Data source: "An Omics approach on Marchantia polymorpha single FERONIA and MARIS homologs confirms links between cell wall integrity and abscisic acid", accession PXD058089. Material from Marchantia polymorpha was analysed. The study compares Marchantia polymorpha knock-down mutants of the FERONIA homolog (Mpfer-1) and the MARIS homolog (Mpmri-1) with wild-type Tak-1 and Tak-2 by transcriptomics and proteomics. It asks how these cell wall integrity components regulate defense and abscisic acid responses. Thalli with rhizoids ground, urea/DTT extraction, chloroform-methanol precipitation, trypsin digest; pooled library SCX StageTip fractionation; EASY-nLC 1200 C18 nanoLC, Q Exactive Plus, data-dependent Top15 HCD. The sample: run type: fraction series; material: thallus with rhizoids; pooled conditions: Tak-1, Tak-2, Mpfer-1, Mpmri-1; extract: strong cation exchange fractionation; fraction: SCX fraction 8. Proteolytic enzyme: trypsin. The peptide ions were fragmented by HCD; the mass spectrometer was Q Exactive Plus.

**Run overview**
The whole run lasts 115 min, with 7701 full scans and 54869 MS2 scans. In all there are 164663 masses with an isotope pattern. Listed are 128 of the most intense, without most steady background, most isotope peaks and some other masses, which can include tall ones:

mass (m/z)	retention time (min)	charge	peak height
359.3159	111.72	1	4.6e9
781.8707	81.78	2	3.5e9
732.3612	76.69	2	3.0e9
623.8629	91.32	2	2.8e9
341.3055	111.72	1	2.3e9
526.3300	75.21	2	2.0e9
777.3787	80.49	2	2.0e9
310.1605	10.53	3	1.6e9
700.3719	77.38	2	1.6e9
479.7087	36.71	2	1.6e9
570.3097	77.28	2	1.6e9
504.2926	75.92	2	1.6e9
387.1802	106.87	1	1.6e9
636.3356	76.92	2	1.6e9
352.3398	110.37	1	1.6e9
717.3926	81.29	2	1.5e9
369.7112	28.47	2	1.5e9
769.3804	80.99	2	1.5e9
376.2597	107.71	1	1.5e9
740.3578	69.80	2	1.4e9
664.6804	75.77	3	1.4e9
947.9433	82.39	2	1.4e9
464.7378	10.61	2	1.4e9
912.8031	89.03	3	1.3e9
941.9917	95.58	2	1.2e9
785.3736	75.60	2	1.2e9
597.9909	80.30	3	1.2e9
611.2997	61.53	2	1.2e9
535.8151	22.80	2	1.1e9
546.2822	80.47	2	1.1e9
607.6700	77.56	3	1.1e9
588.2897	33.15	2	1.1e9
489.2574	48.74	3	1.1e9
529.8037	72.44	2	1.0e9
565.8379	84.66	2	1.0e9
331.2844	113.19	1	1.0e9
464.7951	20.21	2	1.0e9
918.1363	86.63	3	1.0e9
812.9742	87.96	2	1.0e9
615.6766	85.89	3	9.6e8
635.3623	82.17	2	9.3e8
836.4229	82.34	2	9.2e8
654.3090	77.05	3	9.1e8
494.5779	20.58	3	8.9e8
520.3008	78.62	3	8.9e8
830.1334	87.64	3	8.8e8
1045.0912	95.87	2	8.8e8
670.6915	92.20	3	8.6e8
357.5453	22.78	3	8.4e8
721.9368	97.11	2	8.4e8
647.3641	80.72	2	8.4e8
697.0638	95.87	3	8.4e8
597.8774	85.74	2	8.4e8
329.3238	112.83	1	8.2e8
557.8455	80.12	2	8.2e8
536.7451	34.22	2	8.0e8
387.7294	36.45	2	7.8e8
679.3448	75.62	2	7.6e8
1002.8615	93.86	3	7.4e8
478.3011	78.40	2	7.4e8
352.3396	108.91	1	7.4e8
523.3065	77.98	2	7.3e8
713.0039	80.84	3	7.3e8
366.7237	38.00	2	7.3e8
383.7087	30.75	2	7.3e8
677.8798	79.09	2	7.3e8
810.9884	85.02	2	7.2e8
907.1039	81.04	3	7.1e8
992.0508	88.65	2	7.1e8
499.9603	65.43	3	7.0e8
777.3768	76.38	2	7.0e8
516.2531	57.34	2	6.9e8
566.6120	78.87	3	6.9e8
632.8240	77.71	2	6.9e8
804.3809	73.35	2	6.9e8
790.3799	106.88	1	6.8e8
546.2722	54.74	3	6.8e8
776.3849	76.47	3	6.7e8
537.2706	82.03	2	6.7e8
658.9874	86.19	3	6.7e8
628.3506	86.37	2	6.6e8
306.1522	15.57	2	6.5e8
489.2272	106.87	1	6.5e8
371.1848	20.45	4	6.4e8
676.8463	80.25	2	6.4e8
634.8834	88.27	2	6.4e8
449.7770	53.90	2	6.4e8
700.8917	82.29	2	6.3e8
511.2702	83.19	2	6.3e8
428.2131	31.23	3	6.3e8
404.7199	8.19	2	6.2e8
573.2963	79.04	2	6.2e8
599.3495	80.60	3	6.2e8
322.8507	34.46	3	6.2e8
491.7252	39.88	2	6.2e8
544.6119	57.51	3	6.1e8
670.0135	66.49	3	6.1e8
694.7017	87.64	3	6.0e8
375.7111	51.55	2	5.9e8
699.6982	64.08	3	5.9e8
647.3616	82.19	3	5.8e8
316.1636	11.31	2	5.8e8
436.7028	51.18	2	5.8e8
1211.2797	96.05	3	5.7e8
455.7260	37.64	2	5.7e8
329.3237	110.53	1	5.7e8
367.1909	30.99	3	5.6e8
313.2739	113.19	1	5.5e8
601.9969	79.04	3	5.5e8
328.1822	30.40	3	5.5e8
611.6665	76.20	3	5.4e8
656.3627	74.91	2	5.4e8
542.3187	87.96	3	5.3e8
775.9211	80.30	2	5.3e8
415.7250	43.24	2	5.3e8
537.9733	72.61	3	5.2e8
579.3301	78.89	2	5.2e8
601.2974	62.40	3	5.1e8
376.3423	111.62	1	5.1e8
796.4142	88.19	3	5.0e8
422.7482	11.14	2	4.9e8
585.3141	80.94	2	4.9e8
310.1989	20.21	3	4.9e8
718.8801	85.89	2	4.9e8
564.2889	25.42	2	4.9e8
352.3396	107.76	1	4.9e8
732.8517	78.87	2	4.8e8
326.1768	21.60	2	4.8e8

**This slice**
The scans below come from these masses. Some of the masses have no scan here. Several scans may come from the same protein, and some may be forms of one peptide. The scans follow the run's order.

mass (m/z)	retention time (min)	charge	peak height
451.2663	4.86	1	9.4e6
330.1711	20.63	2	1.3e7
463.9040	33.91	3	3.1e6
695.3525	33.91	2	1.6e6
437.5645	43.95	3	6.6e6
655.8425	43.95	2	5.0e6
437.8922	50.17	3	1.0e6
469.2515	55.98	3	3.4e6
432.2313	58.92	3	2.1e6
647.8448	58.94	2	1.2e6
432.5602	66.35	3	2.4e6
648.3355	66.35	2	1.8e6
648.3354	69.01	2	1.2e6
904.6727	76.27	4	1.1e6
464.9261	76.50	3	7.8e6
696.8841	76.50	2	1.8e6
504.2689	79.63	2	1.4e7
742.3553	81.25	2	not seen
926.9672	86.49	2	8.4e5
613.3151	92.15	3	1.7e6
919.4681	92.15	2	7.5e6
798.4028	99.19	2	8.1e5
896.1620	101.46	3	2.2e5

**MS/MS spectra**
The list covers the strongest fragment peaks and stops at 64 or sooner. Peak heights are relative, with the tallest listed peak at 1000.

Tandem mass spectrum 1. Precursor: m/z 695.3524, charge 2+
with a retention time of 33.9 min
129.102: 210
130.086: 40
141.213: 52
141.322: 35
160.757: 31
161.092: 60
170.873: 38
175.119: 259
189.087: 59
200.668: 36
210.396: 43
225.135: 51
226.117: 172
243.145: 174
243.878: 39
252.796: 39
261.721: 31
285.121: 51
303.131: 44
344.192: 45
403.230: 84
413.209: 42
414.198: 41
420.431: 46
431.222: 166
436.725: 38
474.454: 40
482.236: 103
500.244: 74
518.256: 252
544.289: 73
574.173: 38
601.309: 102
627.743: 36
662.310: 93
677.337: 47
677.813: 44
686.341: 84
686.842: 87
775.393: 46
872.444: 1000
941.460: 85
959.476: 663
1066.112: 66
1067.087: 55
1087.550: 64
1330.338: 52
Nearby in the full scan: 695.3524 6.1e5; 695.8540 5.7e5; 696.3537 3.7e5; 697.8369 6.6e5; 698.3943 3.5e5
Peak identities: y1 = 175.119, y3 = 403.230, y6 = 662.310, y7 = 775.393, y9 = 959.476, y10^2 = 544.289, y11^2 = 601.309, b2 = 189.087, b3 = 303.131, b4 = 431.222, b5 = 518.256, b9 = 872.444, b9^2 = 436.725, y9-18 = 941.460, b3-18 = 285.121, b4-18 = 413.209, b4-17 = 414.198, b5-18 = 500.244, a2 = 161.092, precursor-18^2 = 686.341, precursor-17^2 = 686.842, int(NK) = 243.145, int(TNK) = 344.192
Peptide: STNKSPLGSDLDR (prob. 0.99)
From: Chlorophyll a-b binding protein, chloroplastic (AXG93_3036s1330, A0A176WA68)

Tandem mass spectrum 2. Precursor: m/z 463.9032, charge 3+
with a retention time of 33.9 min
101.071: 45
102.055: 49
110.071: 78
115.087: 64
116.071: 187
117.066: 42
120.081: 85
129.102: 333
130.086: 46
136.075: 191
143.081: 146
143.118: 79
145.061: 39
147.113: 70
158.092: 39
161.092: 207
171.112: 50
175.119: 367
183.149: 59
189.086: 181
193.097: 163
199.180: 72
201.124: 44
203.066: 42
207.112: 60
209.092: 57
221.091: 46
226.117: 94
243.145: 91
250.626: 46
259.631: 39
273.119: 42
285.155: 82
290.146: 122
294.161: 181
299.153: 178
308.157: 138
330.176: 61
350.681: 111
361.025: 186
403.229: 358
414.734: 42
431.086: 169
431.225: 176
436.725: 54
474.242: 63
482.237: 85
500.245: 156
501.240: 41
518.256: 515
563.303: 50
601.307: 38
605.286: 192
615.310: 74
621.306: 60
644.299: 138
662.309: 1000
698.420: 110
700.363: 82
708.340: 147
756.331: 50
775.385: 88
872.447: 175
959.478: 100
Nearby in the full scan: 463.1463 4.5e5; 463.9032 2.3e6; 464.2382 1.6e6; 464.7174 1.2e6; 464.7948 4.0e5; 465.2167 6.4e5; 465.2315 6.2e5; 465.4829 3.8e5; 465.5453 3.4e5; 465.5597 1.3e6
The same neutral mass as scan 1, at another charge and at about the same time. The peaks in common include that scan's b9, b9^2, y1, y3, y6, y7, y9 and y11^2.
Peak identities: y1 = 175.119, y2 = 290.146, y3 = 403.229, y5 = 605.286, y6 = 662.309, y7 = 775.385, y9 = 959.478, y11^2 = 601.307, b2 = 189.086, b4 = 431.225, b5 = 518.256, b5^2 = 259.631, b6 = 615.310, b6^2 = 308.157, b9 = 872.447, b9^2 = 436.725, y1-17 = 158.092, y2-17 = 273.119, y6-18 = 644.299, b4-18^2 = 207.112, b5-18 = 500.245, b5-18^2 = 250.626, b6-18^2 = 299.153, a2 = 161.092, int(GS-28) = 117.066, int(LG-28) = 143.118, int(GS) = 145.061, int(LG) = 171.112, int(SD) = 203.066, int(NK) = 243.145, int(NKS) = 330.176
Peptide: STNKSPLGSDLDR (prob. 0.99)
From: Chlorophyll a-b binding protein, chloroplastic (AXG93_3036s1330, A0A176WA68)

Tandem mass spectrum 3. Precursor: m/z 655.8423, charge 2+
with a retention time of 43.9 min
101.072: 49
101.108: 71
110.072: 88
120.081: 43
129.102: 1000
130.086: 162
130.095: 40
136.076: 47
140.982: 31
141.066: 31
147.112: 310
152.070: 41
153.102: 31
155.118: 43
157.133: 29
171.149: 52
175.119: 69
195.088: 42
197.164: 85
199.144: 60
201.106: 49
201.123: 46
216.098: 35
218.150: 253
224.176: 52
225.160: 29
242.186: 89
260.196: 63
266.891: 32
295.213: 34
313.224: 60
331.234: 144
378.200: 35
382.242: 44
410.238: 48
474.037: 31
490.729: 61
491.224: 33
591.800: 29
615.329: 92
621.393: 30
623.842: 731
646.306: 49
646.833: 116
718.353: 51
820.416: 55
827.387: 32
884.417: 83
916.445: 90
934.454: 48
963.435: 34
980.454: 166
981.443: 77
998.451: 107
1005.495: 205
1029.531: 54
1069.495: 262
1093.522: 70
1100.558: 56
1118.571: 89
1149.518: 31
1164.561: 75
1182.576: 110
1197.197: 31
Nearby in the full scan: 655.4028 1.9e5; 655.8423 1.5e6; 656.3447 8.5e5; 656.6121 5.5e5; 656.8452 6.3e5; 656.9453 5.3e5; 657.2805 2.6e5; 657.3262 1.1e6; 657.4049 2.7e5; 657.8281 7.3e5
Peak identities: y1 = 147.112, y2 = 218.150, y3 = 331.234, y7 = 827.387, y8 = 884.417, y9 = 998.451, y10 = 1069.495, y11 = 1182.576, y11^2 = 591.800, b2 = 242.186, b3 = 313.224, b7 = 718.353, b9 = 980.454, b9^2 = 490.729, b10 = 1093.522, b11 = 1164.561, y1-18 = 129.102, y1-17 = 130.086, y2-17 = 201.123, y8-64 = 820.416, y9-17 = 981.443, y9-17^2 = 491.224, y10-64 = 1005.495, b2-18 = 224.176, b2-17 = 225.160, b3-18 = 295.213, b4-17 = 410.238, b9-64 = 916.445, b9-17 = 963.435, b10-64 = 1029.531, a1 = 101.108, precursor-64^2 = 623.842, precursor-18^2 = 646.833, imm F = 120.081
Peptide: KLANGSM[Oxidation]FDIAK (prob. 0.99)
From: enoyl-[acyl-carrier-protein] reductase (NADH) (AXG93_1630s1050, A0A176VQK6)

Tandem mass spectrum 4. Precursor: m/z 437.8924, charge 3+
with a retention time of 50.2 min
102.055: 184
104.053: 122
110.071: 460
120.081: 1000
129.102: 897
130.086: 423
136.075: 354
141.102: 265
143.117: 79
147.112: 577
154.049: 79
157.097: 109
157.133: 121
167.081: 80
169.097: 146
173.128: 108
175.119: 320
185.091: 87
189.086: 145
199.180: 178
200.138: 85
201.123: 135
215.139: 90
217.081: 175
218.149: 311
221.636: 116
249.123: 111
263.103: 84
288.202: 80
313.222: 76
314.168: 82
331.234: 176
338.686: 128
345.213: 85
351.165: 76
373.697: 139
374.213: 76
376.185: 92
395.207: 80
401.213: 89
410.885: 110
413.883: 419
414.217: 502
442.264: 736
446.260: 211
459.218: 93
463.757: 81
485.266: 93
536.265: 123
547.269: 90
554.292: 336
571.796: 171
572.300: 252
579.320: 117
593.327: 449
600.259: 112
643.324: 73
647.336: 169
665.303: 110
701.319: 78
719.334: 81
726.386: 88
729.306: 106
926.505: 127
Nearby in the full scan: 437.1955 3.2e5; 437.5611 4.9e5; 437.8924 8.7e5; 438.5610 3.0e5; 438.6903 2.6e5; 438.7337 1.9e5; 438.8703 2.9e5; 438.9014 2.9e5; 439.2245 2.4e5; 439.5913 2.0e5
Against scan 3, this peptide measures about 0.99 Da heavier. The peaks in common include that scan's b3, y1, y2 and y3. Shifted by that mass: that scan's b7 to 719.334.
Peak identities: y1 = 147.112, y2 = 218.149, y3 = 331.234, y4 = 446.260, y5 = 593.327, b3 = 313.222, b5 = 485.266, b6 = 572.300, b7 = 719.334, y1-18 = 129.102, y1-17 = 130.086, y2-18 = 200.138, y2-17 = 201.123, b6-18 = 554.292, b7-18 = 701.319, b7-18^2 = 351.165, int(FDI) = 376.185, imm M = 104.053, imm F = 120.081
Peptide: KLAN[Deamidated]GSM[Oxidation]FDIAK (prob. 0.95)
From: enoyl-[acyl-carrier-protein] reductase (NADH) (AXG93_1630s1050, A0A176VQK6)

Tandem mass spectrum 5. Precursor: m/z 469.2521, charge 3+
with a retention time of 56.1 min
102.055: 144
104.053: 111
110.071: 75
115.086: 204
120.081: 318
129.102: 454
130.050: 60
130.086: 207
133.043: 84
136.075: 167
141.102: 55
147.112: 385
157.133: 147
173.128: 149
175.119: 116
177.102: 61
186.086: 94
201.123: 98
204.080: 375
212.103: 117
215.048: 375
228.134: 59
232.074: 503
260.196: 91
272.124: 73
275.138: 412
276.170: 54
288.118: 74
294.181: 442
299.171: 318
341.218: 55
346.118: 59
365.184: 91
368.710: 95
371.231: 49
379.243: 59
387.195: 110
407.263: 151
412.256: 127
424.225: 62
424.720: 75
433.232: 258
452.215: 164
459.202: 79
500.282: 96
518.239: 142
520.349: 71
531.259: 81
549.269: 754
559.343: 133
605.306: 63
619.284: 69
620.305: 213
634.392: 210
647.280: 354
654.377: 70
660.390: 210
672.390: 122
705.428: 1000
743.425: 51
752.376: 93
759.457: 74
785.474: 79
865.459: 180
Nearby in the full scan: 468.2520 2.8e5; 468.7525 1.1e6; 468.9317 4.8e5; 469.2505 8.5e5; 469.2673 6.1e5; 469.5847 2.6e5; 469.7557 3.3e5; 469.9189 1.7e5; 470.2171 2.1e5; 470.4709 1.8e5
Peak identities: y1 = 147.112, y2 = 260.196, y5 = 559.343, y6 = 660.390, y7 = 759.457, b3 = 387.195, b4 = 518.239, b5 = 647.280, y1-18 = 129.102, y1-17 = 130.086, y7-18^2 = 371.231, a5 = 619.284, imm E = 102.055, imm M = 104.053
Peptide: RETMEVTGEILK (prob. 0.99)
From: Uncharacterized protein (MARPO_0083s0050, A0A2R6WJP6)

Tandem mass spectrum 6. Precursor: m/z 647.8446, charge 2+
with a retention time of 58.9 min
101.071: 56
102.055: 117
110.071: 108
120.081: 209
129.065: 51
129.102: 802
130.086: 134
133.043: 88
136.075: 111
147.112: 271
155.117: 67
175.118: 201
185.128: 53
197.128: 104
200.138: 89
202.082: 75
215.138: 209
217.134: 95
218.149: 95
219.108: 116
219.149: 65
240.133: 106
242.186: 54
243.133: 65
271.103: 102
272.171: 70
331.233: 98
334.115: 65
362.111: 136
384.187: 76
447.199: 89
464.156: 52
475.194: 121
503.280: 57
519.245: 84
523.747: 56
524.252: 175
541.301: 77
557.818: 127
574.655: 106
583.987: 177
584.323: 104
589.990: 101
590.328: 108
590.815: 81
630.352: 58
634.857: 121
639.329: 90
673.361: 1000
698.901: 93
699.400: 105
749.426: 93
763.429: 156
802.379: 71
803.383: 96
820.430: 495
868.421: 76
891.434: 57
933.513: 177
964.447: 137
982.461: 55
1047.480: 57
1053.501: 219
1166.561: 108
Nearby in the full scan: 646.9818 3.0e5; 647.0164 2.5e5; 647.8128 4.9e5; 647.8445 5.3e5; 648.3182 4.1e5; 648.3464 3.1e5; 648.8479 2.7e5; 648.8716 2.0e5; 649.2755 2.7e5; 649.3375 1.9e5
Compared with scan 3, this peptide measures about 16.00 Da lighter. The peaks in common include that scan's b2, y1, y2 and y3. Shifted by that mass: scan 3's b9 to 964.447, y8 to 868.421, y9 to 982.461, y10 to 1053.501.
Peak identities: y1 = 147.112, y2 = 218.149, y3 = 331.233, y8 = 868.421, y9 = 982.461, y10 = 1053.501, b2 = 242.186, b9 = 964.447, y1-18 = 129.102, y1-17 = 130.086, y2-18 = 200.138, precursor-17^2 = 639.329, imm F = 120.081
Peptide: KLANGSMFDIAK (prob. 0.99)
From: enoyl-[acyl-carrier-protein] reductase (NADH) (AXG93_1630s1050, A0A176VQK6)
Probably co-isolated: SGGC[Carbamidomethyl]LFPVNSTR/2 at m/z 647.81, with y1 = 175.118, b3 = 202.082, b4 = 362.111, b5 = 475.194, y6 = 673.361, y7 = 820.430, y8 = 933.513

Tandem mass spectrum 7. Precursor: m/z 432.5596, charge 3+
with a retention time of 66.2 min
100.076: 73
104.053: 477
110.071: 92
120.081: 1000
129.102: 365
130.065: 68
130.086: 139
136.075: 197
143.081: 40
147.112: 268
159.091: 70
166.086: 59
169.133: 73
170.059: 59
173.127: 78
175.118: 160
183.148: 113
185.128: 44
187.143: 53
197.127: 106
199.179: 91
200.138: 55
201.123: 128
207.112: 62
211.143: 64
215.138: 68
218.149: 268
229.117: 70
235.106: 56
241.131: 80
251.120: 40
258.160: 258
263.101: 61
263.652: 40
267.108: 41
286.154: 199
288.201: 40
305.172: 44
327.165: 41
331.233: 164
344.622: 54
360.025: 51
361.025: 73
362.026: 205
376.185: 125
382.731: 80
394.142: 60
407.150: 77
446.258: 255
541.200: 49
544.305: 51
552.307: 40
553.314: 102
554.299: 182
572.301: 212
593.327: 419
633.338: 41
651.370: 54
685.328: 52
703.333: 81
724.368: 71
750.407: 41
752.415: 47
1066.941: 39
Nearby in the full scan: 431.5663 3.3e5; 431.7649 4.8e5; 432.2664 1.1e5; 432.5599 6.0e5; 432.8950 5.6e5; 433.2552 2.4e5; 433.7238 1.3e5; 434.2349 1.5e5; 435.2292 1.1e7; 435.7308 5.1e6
Relative to scan 6, this peptide measures about 0.98 Da heavier. The peaks in common include scan 6's y1, y2 and y3.
Peak identities: y1 = 147.112, y2 = 218.149, y3 = 331.233, y4 = 446.258, y5 = 593.327, y6 = 724.368, b6 = 572.301, y1-18 = 129.102, y1-17 = 130.086, y2-18 = 200.138, y2-17 = 201.123, b7-18 = 685.328, a6 = 544.305, int(LA) = 185.128, int(DI) = 229.117, int(FD-28) = 235.106, int(FD) = 263.101, int(FDI) = 376.185, int(MFD) = 394.142, imm M = 104.053, imm F = 120.081
Peptide: KLAN[Deamidated]GSMFDIAK (prob. 0.95)
From: enoyl-[acyl-carrier-protein] reductase (NADH) (AXG93_1630s1050, A0A176VQK6)

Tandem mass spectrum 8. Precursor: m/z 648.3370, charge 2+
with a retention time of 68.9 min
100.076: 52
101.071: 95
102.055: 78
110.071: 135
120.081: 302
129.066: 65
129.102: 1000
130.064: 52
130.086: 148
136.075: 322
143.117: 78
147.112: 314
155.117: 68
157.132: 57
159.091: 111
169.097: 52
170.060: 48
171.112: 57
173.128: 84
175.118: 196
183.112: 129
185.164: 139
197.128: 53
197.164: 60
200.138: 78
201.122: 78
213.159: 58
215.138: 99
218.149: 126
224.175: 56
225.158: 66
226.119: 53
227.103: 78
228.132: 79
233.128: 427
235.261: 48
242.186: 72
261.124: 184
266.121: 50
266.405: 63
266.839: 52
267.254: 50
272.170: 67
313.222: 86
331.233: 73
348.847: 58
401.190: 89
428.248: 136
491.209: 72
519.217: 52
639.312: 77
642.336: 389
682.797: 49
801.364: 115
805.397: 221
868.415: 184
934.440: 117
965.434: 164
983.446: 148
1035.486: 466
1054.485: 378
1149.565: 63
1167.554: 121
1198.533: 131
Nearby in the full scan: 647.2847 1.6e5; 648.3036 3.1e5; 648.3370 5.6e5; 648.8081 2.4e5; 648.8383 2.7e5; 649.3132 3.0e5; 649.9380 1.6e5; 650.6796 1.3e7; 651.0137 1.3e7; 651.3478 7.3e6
Same neutral mass as scan 7, in a different charge state, but 3 min later. Shared peaks include that scan's y1, y2 and y3.
Peak identities: y1 = 147.112, y2 = 218.149, y3 = 331.233, y8 = 868.415, y9 = 983.446, y10 = 1054.485, y11 = 1167.554, b2 = 242.186, b3 = 313.222, b4 = 428.248, b9 = 965.434, b11 = 1149.565, y1-18 = 129.102, y1-17 = 130.086, y2-18 = 200.138, y2-17 = 201.122, b2-18 = 224.175, b2-17 = 225.158, imm F = 120.081
Peptide: KLAN[Deamidated]GSMFDIAK (prob. 0.99)
From: enoyl-[acyl-carrier-protein] reductase (NADH) (AXG93_1630s1050, A0A176VQK6)

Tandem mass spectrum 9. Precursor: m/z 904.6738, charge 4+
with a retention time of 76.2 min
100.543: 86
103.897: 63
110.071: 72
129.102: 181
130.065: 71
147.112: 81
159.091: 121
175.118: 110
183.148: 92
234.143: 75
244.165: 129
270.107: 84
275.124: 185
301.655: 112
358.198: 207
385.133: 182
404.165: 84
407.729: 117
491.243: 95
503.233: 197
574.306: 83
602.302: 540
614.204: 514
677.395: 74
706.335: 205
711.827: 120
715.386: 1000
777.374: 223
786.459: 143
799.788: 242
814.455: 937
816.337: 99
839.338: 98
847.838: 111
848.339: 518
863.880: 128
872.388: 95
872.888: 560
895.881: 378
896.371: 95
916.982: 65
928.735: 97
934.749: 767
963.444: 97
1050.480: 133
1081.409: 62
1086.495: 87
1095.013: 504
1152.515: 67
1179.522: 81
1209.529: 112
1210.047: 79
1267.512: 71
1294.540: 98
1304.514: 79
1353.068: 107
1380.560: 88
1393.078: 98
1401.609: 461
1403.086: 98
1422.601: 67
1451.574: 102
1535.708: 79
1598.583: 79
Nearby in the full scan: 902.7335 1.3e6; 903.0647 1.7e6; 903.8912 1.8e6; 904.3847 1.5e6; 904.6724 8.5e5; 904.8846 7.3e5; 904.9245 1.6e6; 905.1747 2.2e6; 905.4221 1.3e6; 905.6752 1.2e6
Peak identities: y1 = 147.112, y2 = 234.143, y4 = 491.243, y6 = 706.335, y7 = 777.374, y8 = 963.444, y9 = 1050.480, y10 = 1179.522, y11 = 1294.540, y12^2 = 711.827, y13 = 1535.708, y18^2 = 1095.013, y19^2 = 1152.515, y20^2 = 1209.529, y23^2 = 1353.068, y24^2 = 1401.609, y24^3 = 934.749, b2 = 275.124, b3 = 404.165, b4 = 503.233, b5 = 602.302, b5^2 = 301.655, b6 = 715.386, b6^2 = 358.198, b7 = 814.455, b7^2 = 407.729, y1-18 = 129.102, y18-17^2 = 1086.495, y24-17^2 = 1393.078, a5 = 574.306, a7 = 786.459, int(PGD) = 270.107, int(PGDD) = 385.133, int(PGDDND) = 614.204, imm H = 110.071, imm W = 159.091
Peptide: HHEVVLVPGDDNDPNQQWIKDESWASQEQSK (prob. 0.99)
From: Uncharacterized protein (MARPO_0083s0050, A0A2R6WJP6)

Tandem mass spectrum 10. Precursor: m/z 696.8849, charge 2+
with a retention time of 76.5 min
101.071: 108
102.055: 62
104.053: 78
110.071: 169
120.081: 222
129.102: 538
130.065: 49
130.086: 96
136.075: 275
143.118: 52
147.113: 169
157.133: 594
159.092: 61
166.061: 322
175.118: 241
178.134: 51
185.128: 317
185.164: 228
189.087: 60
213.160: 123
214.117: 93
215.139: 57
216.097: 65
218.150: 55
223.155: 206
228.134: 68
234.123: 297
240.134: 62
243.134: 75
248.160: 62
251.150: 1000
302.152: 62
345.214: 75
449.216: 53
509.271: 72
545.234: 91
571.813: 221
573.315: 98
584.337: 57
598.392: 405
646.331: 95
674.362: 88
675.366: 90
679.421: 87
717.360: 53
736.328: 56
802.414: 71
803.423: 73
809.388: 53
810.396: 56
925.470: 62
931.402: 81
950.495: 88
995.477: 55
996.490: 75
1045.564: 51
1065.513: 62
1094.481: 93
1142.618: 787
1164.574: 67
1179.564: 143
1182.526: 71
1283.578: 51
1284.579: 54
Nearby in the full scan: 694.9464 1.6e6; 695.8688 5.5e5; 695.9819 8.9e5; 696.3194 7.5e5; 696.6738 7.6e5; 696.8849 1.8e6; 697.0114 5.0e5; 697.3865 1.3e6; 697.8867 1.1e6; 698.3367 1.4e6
Peak identities: y1 = 147.113, y2 = 218.150, y6 = 598.392, y11 = 1045.564, y12 = 1142.618, y12^2 = 571.813, b2 = 251.150, y1-18 = 129.102, y1-17 = 130.086, a2 = 223.155, int(PGGAFD) = 545.234, imm H = 110.071, imm F = 120.081
Peptide: LHPGGAFDPLGLAK (prob. 0.90)
From: Chlorophyll a-b binding protein, chloroplastic (AXG93_3036s1330, A0A176WA68)
Probably co-isolated: AITSQDGMTADWYHFNTK/3 at m/z 695.98, with b2 = 185.128, y2 = 248.160, y4 = 509.271, y5 = 646.331, y6 = 809.388, y7 = 995.477

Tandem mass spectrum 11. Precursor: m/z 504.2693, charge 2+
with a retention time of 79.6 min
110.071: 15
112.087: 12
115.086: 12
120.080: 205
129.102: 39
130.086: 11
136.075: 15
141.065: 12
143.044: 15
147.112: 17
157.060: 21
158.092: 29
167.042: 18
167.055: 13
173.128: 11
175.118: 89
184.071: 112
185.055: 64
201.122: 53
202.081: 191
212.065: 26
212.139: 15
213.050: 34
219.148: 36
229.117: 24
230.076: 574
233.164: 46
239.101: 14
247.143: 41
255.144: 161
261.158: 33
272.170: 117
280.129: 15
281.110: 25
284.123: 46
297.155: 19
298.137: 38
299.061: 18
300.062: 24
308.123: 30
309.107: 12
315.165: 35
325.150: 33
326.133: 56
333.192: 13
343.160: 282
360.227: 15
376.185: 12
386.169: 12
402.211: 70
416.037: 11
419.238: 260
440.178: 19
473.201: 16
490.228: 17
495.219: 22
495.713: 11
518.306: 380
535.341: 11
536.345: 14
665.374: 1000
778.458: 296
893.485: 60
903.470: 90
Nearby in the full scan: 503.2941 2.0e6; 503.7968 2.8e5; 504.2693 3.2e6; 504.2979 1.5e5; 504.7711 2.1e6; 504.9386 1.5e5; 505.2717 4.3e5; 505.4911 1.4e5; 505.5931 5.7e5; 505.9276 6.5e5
Peak identities: y1 = 175.118, y2 = 272.170, y3 = 419.238, y4 = 518.306, y5 = 665.374, y5^2 = 333.192, y6 = 778.458, y7 = 893.485, b2 = 230.076, b3 = 343.160, b4 = 490.228, y1-17 = 158.092, y2-17 = 255.144, y3-17 = 402.211, b2-18 = 212.065, b2-17 = 213.050, b3-18 = 325.150, b3-17 = 326.133, b4-17 = 473.201, a2 = 202.081, a3 = 315.165, int(DI-28) = 201.122, int(FV-28) = 219.148, int(DI) = 229.117, int(IF-28) = 233.164, int(FV) = 247.143, int(IF) = 261.158, int(IFV) = 360.227, int(DIF) = 376.185, imm R-17 = 112.087, imm F = 120.080
Peptide: NDIFVFPR (prob. 0.99)
From: Germin-like protein (AXG93_651s1040, A0A176WRP9)

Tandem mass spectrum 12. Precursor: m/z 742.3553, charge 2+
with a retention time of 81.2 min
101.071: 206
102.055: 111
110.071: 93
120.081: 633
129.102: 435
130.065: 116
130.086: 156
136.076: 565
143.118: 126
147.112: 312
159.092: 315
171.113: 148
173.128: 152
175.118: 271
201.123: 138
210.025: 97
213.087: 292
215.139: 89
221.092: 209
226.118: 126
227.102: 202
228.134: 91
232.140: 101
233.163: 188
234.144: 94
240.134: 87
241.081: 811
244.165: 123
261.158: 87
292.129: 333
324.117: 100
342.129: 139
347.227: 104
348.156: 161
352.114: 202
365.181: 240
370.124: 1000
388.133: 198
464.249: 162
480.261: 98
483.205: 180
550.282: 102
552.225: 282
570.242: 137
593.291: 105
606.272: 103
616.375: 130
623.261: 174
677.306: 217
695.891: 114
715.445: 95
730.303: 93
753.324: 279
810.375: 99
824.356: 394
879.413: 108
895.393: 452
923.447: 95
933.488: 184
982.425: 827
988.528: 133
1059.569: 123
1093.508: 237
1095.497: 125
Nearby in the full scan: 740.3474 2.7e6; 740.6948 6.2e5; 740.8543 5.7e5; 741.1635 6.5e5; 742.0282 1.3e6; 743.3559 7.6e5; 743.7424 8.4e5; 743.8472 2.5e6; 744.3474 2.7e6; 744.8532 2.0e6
Peak identities: y1 = 147.112, y3 = 480.261, y8 = 933.488, y9 = 1093.508, b2 = 221.092, b3 = 292.129, y1-18 = 129.102, y1-17 = 130.086, int(GAV) = 228.134, imm E = 102.055, imm F = 120.081, imm Y = 136.076, imm W = 159.092
Peptide: YGAVC[Carbamidomethyl]GPEAVWFK (prob. 0.99)
From: Chlorophyll a-b binding protein, chloroplastic (AXG93_3036s1330, A0A176WA68)

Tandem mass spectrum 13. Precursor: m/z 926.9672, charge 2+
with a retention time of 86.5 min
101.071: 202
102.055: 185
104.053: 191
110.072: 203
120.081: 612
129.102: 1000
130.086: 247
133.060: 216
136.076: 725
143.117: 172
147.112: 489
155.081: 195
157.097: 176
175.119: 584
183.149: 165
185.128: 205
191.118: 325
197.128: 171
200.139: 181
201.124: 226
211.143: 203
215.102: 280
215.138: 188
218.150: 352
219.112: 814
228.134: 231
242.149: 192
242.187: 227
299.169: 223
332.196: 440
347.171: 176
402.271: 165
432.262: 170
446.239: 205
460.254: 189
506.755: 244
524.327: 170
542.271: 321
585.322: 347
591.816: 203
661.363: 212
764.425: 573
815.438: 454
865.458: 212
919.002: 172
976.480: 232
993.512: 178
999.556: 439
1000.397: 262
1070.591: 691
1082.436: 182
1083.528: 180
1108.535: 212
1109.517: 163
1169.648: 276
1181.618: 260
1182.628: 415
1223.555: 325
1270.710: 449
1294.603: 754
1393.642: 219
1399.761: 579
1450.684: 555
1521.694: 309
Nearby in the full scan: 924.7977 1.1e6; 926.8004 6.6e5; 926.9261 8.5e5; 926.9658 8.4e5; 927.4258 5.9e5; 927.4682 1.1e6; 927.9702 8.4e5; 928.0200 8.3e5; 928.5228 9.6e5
Peak identities: y1 = 147.112, y2 = 218.150, y4 = 402.271, y6 = 661.363, y8 = 865.458, y9 = 993.512, y10 = 1108.535, y11 = 1223.555, y12 = 1294.603, y14 = 1450.684, b2 = 219.112, b3 = 332.196, b5 = 460.254, y1-18 = 129.102, y1-17 = 130.086, y2-18 = 200.139, y2-17 = 201.124, y9-17 = 976.480, a2 = 191.118, a5 = 432.262, int(AGV) = 228.134, int(IAG) = 242.149, int(AGVA) = 299.169, imm Q = 101.071, imm F = 120.081
Peptide: AFIAGVADDQGFGW[Oxidation]AIAK (prob. 0.75)
From: enoyl-[acyl-carrier-protein] reductase (NADH) (AXG93_1630s1050, A0A176VQK6), if the peptide is right

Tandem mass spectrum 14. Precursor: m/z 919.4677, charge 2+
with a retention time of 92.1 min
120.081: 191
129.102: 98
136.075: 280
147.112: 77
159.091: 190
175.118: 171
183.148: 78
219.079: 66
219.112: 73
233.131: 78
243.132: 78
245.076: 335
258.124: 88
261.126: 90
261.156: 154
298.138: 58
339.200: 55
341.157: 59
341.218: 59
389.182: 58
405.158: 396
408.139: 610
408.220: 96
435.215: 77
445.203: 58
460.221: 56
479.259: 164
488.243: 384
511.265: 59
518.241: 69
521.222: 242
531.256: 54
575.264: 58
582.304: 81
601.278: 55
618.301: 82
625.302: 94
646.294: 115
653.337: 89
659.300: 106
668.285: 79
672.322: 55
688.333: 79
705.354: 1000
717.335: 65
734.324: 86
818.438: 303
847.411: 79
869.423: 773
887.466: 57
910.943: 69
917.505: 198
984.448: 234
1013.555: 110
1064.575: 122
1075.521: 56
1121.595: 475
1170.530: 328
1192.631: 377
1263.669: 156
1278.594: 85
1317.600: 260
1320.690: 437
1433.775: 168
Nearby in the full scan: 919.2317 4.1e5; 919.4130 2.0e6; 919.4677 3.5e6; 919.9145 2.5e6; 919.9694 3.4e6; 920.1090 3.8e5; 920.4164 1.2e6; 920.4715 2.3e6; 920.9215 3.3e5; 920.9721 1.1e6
Peak identities: y1 = 147.112, y2 = 261.156, y3 = 408.220, y4 = 479.259, y6 = 705.354, y7 = 818.438, y8 = 917.505, y9 = 1064.575, y10 = 1121.595, y11 = 1192.631, y12 = 1263.669, y13 = 1320.690, y14 = 1433.775, b2 = 258.124, b3 = 405.158, b4 = 518.241, b5 = 575.264, b6 = 646.294, b7 = 717.335, y1-18 = 129.102, y6-17 = 688.333, b3-64 = 341.157, b5-64 = 511.265, b6-64 = 582.304, b7-64 = 653.337, a6 = 618.301, precursor-64^2 = 887.466, int(AM[Oxidation]) = 219.079, int(AF) = 219.112, int(M[Oxidation]L-28) = 233.131, int(M[Oxidation]L) = 261.126, int(PEA) = 298.138, int(AM[Oxidation]LG) = 389.182, int(PEAF) = 445.203, imm F = 120.081, imm W = 159.091
Peptide: WAM[Oxidation]LGAAGFVLPEAFNK (prob. 0.99)
From: Chlorophyll a-b binding protein, chloroplastic (AXG93_3036s1330, A0A176WA68)
Probably co-isolated: DEYLFWDPFHPTDR/2 at m/z 919.41, with y1 = 175.118, b2 = 245.076, b3 = 408.139, y4 = 488.243, b4 = 521.222, y5 = 625.302, b5 = 668.285, y7 = 869.423, y8 = 984.448, y9 = 1170.530, y10 = 1317.600

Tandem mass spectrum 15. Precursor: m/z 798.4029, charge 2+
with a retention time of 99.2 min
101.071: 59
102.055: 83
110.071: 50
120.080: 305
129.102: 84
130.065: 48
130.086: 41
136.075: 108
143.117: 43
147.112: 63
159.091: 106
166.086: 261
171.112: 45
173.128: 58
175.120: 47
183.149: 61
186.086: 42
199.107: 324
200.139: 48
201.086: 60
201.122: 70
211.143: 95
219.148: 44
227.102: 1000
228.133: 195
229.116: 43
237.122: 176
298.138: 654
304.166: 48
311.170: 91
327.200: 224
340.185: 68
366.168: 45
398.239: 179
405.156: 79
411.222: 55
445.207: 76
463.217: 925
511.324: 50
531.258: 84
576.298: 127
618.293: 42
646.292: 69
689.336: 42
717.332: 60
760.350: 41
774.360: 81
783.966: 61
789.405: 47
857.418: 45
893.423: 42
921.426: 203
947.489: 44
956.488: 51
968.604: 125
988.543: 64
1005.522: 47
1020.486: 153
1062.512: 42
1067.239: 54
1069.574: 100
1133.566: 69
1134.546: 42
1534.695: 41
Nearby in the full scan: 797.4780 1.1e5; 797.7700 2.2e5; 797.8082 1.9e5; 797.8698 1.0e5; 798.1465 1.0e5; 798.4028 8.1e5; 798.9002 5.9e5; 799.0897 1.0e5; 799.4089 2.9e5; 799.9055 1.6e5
Compared with scan 14, the neutral mass is about 242.13 Da lighter. Recurring here: scan 14's b3, b6 and b7. Moved by the same mass: scan 14's y3 to 166.086 (y1 here), y4 to 237.122 (y2 here), y6 to 463.217 (y4 here), y7 to 576.298 (y5 here).
Peak identities: y1 = 166.086, y2 = 237.122, y3 = 366.168, y4 = 463.217, y5 = 576.298, b3 = 405.156, b6 = 646.292, b7 = 717.332, b8 = 774.360, b9 = 921.426, b10 = 1020.486, b11 = 1133.566, y4-18 = 445.207, b10-64 = 956.488, b11-64 = 1069.574, a7 = 689.336, a9 = 893.423, precursor-18^2 = 789.405, int(PEA) = 298.138, int(GFV) = 304.166, int(LPE) = 340.185, int(LPEA) = 411.222, imm E = 102.055, imm F = 120.080, imm W = 159.091
Peptide: WAM[Oxidation]LGAAGFVLPEAF (prob. 0.70); or W[Oxidation]AMLGAAGFVLPEAF (prob. 0.25)
From: Chlorophyll a-b binding protein, chloroplastic (AXG93_3036s1330, A0A176WA68)

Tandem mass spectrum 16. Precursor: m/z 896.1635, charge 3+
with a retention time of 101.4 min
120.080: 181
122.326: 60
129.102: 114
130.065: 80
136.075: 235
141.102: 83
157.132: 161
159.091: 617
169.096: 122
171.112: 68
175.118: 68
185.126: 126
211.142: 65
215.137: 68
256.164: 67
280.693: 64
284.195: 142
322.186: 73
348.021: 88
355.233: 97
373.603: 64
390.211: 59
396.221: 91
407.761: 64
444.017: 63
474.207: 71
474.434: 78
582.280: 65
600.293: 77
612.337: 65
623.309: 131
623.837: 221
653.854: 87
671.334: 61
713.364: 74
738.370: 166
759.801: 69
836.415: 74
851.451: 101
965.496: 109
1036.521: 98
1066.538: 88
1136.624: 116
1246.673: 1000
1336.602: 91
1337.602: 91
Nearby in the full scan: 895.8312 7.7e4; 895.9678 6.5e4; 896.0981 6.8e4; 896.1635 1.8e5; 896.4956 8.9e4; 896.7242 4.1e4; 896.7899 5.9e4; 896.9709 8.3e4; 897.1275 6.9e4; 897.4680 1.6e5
Peak identities: y1 = 175.118, y6 = 738.370, y7 = 851.451, y8 = 965.496, y11 = 1246.673, y11^2 = 623.837, y21^2 = 1136.624, b2 = 185.126, b3 = 256.164, b8 = 671.334, b5-18 = 396.221, a2 = 157.132, int(PA-28) = 141.102, int(PA) = 169.096, imm F = 120.080, imm W = 159.091
Peptide: ALASAGAEILVGTWVPALNIFESSLR picked at isotope +1 (prob. 0.90)
From: enoyl-[acyl-carrier-protein] reductase (NADH) (AXG93_1630s1050, A0A176VQK6)

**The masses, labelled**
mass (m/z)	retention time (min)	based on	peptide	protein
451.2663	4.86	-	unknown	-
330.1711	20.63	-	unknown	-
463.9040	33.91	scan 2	STNKSPLGSDLDR	Chlorophyll a-b binding protein, chloroplastic (A0A176WA68)
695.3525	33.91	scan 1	STNKSPLGSDLDR	Chlorophyll a-b binding protein, chloroplastic (A0A176WA68)
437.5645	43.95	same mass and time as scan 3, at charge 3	KLANGSM[Oxidation]FDIAK	enoyl-[acyl-carrier-protein] reductase (NADH) (A0A176VQK6)
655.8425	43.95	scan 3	KLANGSM[Oxidation]FDIAK	enoyl-[acyl-carrier-protein] reductase (NADH) (A0A176VQK6)
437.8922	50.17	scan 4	KLAN[Deamidated]GSM[Oxidation]FDIAK	enoyl-[acyl-carrier-protein] reductase (NADH) (A0A176VQK6)
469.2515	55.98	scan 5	RETMEVTGEILK	Uncharacterized protein (A0A2R6WJP6)
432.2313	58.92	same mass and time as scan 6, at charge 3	KLANGSMFDIAK	enoyl-[acyl-carrier-protein] reductase (NADH) (A0A176VQK6)
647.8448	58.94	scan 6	KLANGSMFDIAK	enoyl-[acyl-carrier-protein] reductase (NADH) (A0A176VQK6)
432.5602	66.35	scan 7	KLAN[Deamidated]GSMFDIAK	enoyl-[acyl-carrier-protein] reductase (NADH) (A0A176VQK6)
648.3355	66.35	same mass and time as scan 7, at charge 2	KLAN[Deamidated]GSMFDIAK	enoyl-[acyl-carrier-protein] reductase (NADH) (A0A176VQK6)
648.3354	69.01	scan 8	KLAN[Deamidated]GSMFDIAK	enoyl-[acyl-carrier-protein] reductase (NADH) (A0A176VQK6)
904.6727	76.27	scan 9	HHEVVLVPGDDNDPNQQWIKDESWASQEQSK	Uncharacterized protein (A0A2R6WJP6)
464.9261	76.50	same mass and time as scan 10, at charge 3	LHPGGAFDPLGLAK	Chlorophyll a-b binding protein, chloroplastic (A0A176WA68)
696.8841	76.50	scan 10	LHPGGAFDPLGLAK	Chlorophyll a-b binding protein, chloroplastic (A0A176WA68)
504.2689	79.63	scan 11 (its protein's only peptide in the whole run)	NDIFVFPR	Germin-like protein (A0A176WRP9) (rests on one peptide)
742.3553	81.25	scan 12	YGAVC[Carbamidomethyl]GPEAVWFK	Chlorophyll a-b binding protein, chloroplastic (A0A176WA68)
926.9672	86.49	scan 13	AFIAGVADDQGFGW[Oxidation]AIAK (uncertain)	enoyl-[acyl-carrier-protein] reductase (NADH) (A0A176VQK6), if the peptide is right
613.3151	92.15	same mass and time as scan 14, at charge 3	WAM[Oxidation]LGAAGFVLPEAFNK	Chlorophyll a-b binding protein, chloroplastic (A0A176WA68)
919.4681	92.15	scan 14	WAM[Oxidation]LGAAGFVLPEAFNK	Chlorophyll a-b binding protein, chloroplastic (A0A176WA68)
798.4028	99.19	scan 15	WAM[Oxidation]LGAAGFVLPEAF (site uncertain)	Chlorophyll a-b binding protein, chloroplastic (A0A176WA68)
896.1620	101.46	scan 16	ALASAGAEILVGTWVPALNIFESSLR picked at isotope +1	enoyl-[acyl-carrier-protein] reductase (NADH) (A0A176VQK6)

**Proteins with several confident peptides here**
- Scans 1, 2, 10, 12, 14 and 15: 5 peptides of Chlorophyll a-b binding protein, chloroplastic (AXG93_3036s1330, A0A176WA68). These scans cover residues 127-156 and 197-223 of its 290 residues.
- Scans 3, 4, 6, 7, 8 and 16: 2 peptides of enoyl-[acyl-carrier-protein] reductase (NADH) (AXG93_1630s1050, A0A176VQK6). These scans cover residues 136-161 and 170-181 of its 412 residues. Scan 13 may belong here too.
- Scans 5 and 9: 2 peptides of Uncharacterized protein (MARPO_0083s0050, A0A2R6WJP6). These scans cover residues 35-46 and 61-91 of its 281 residues.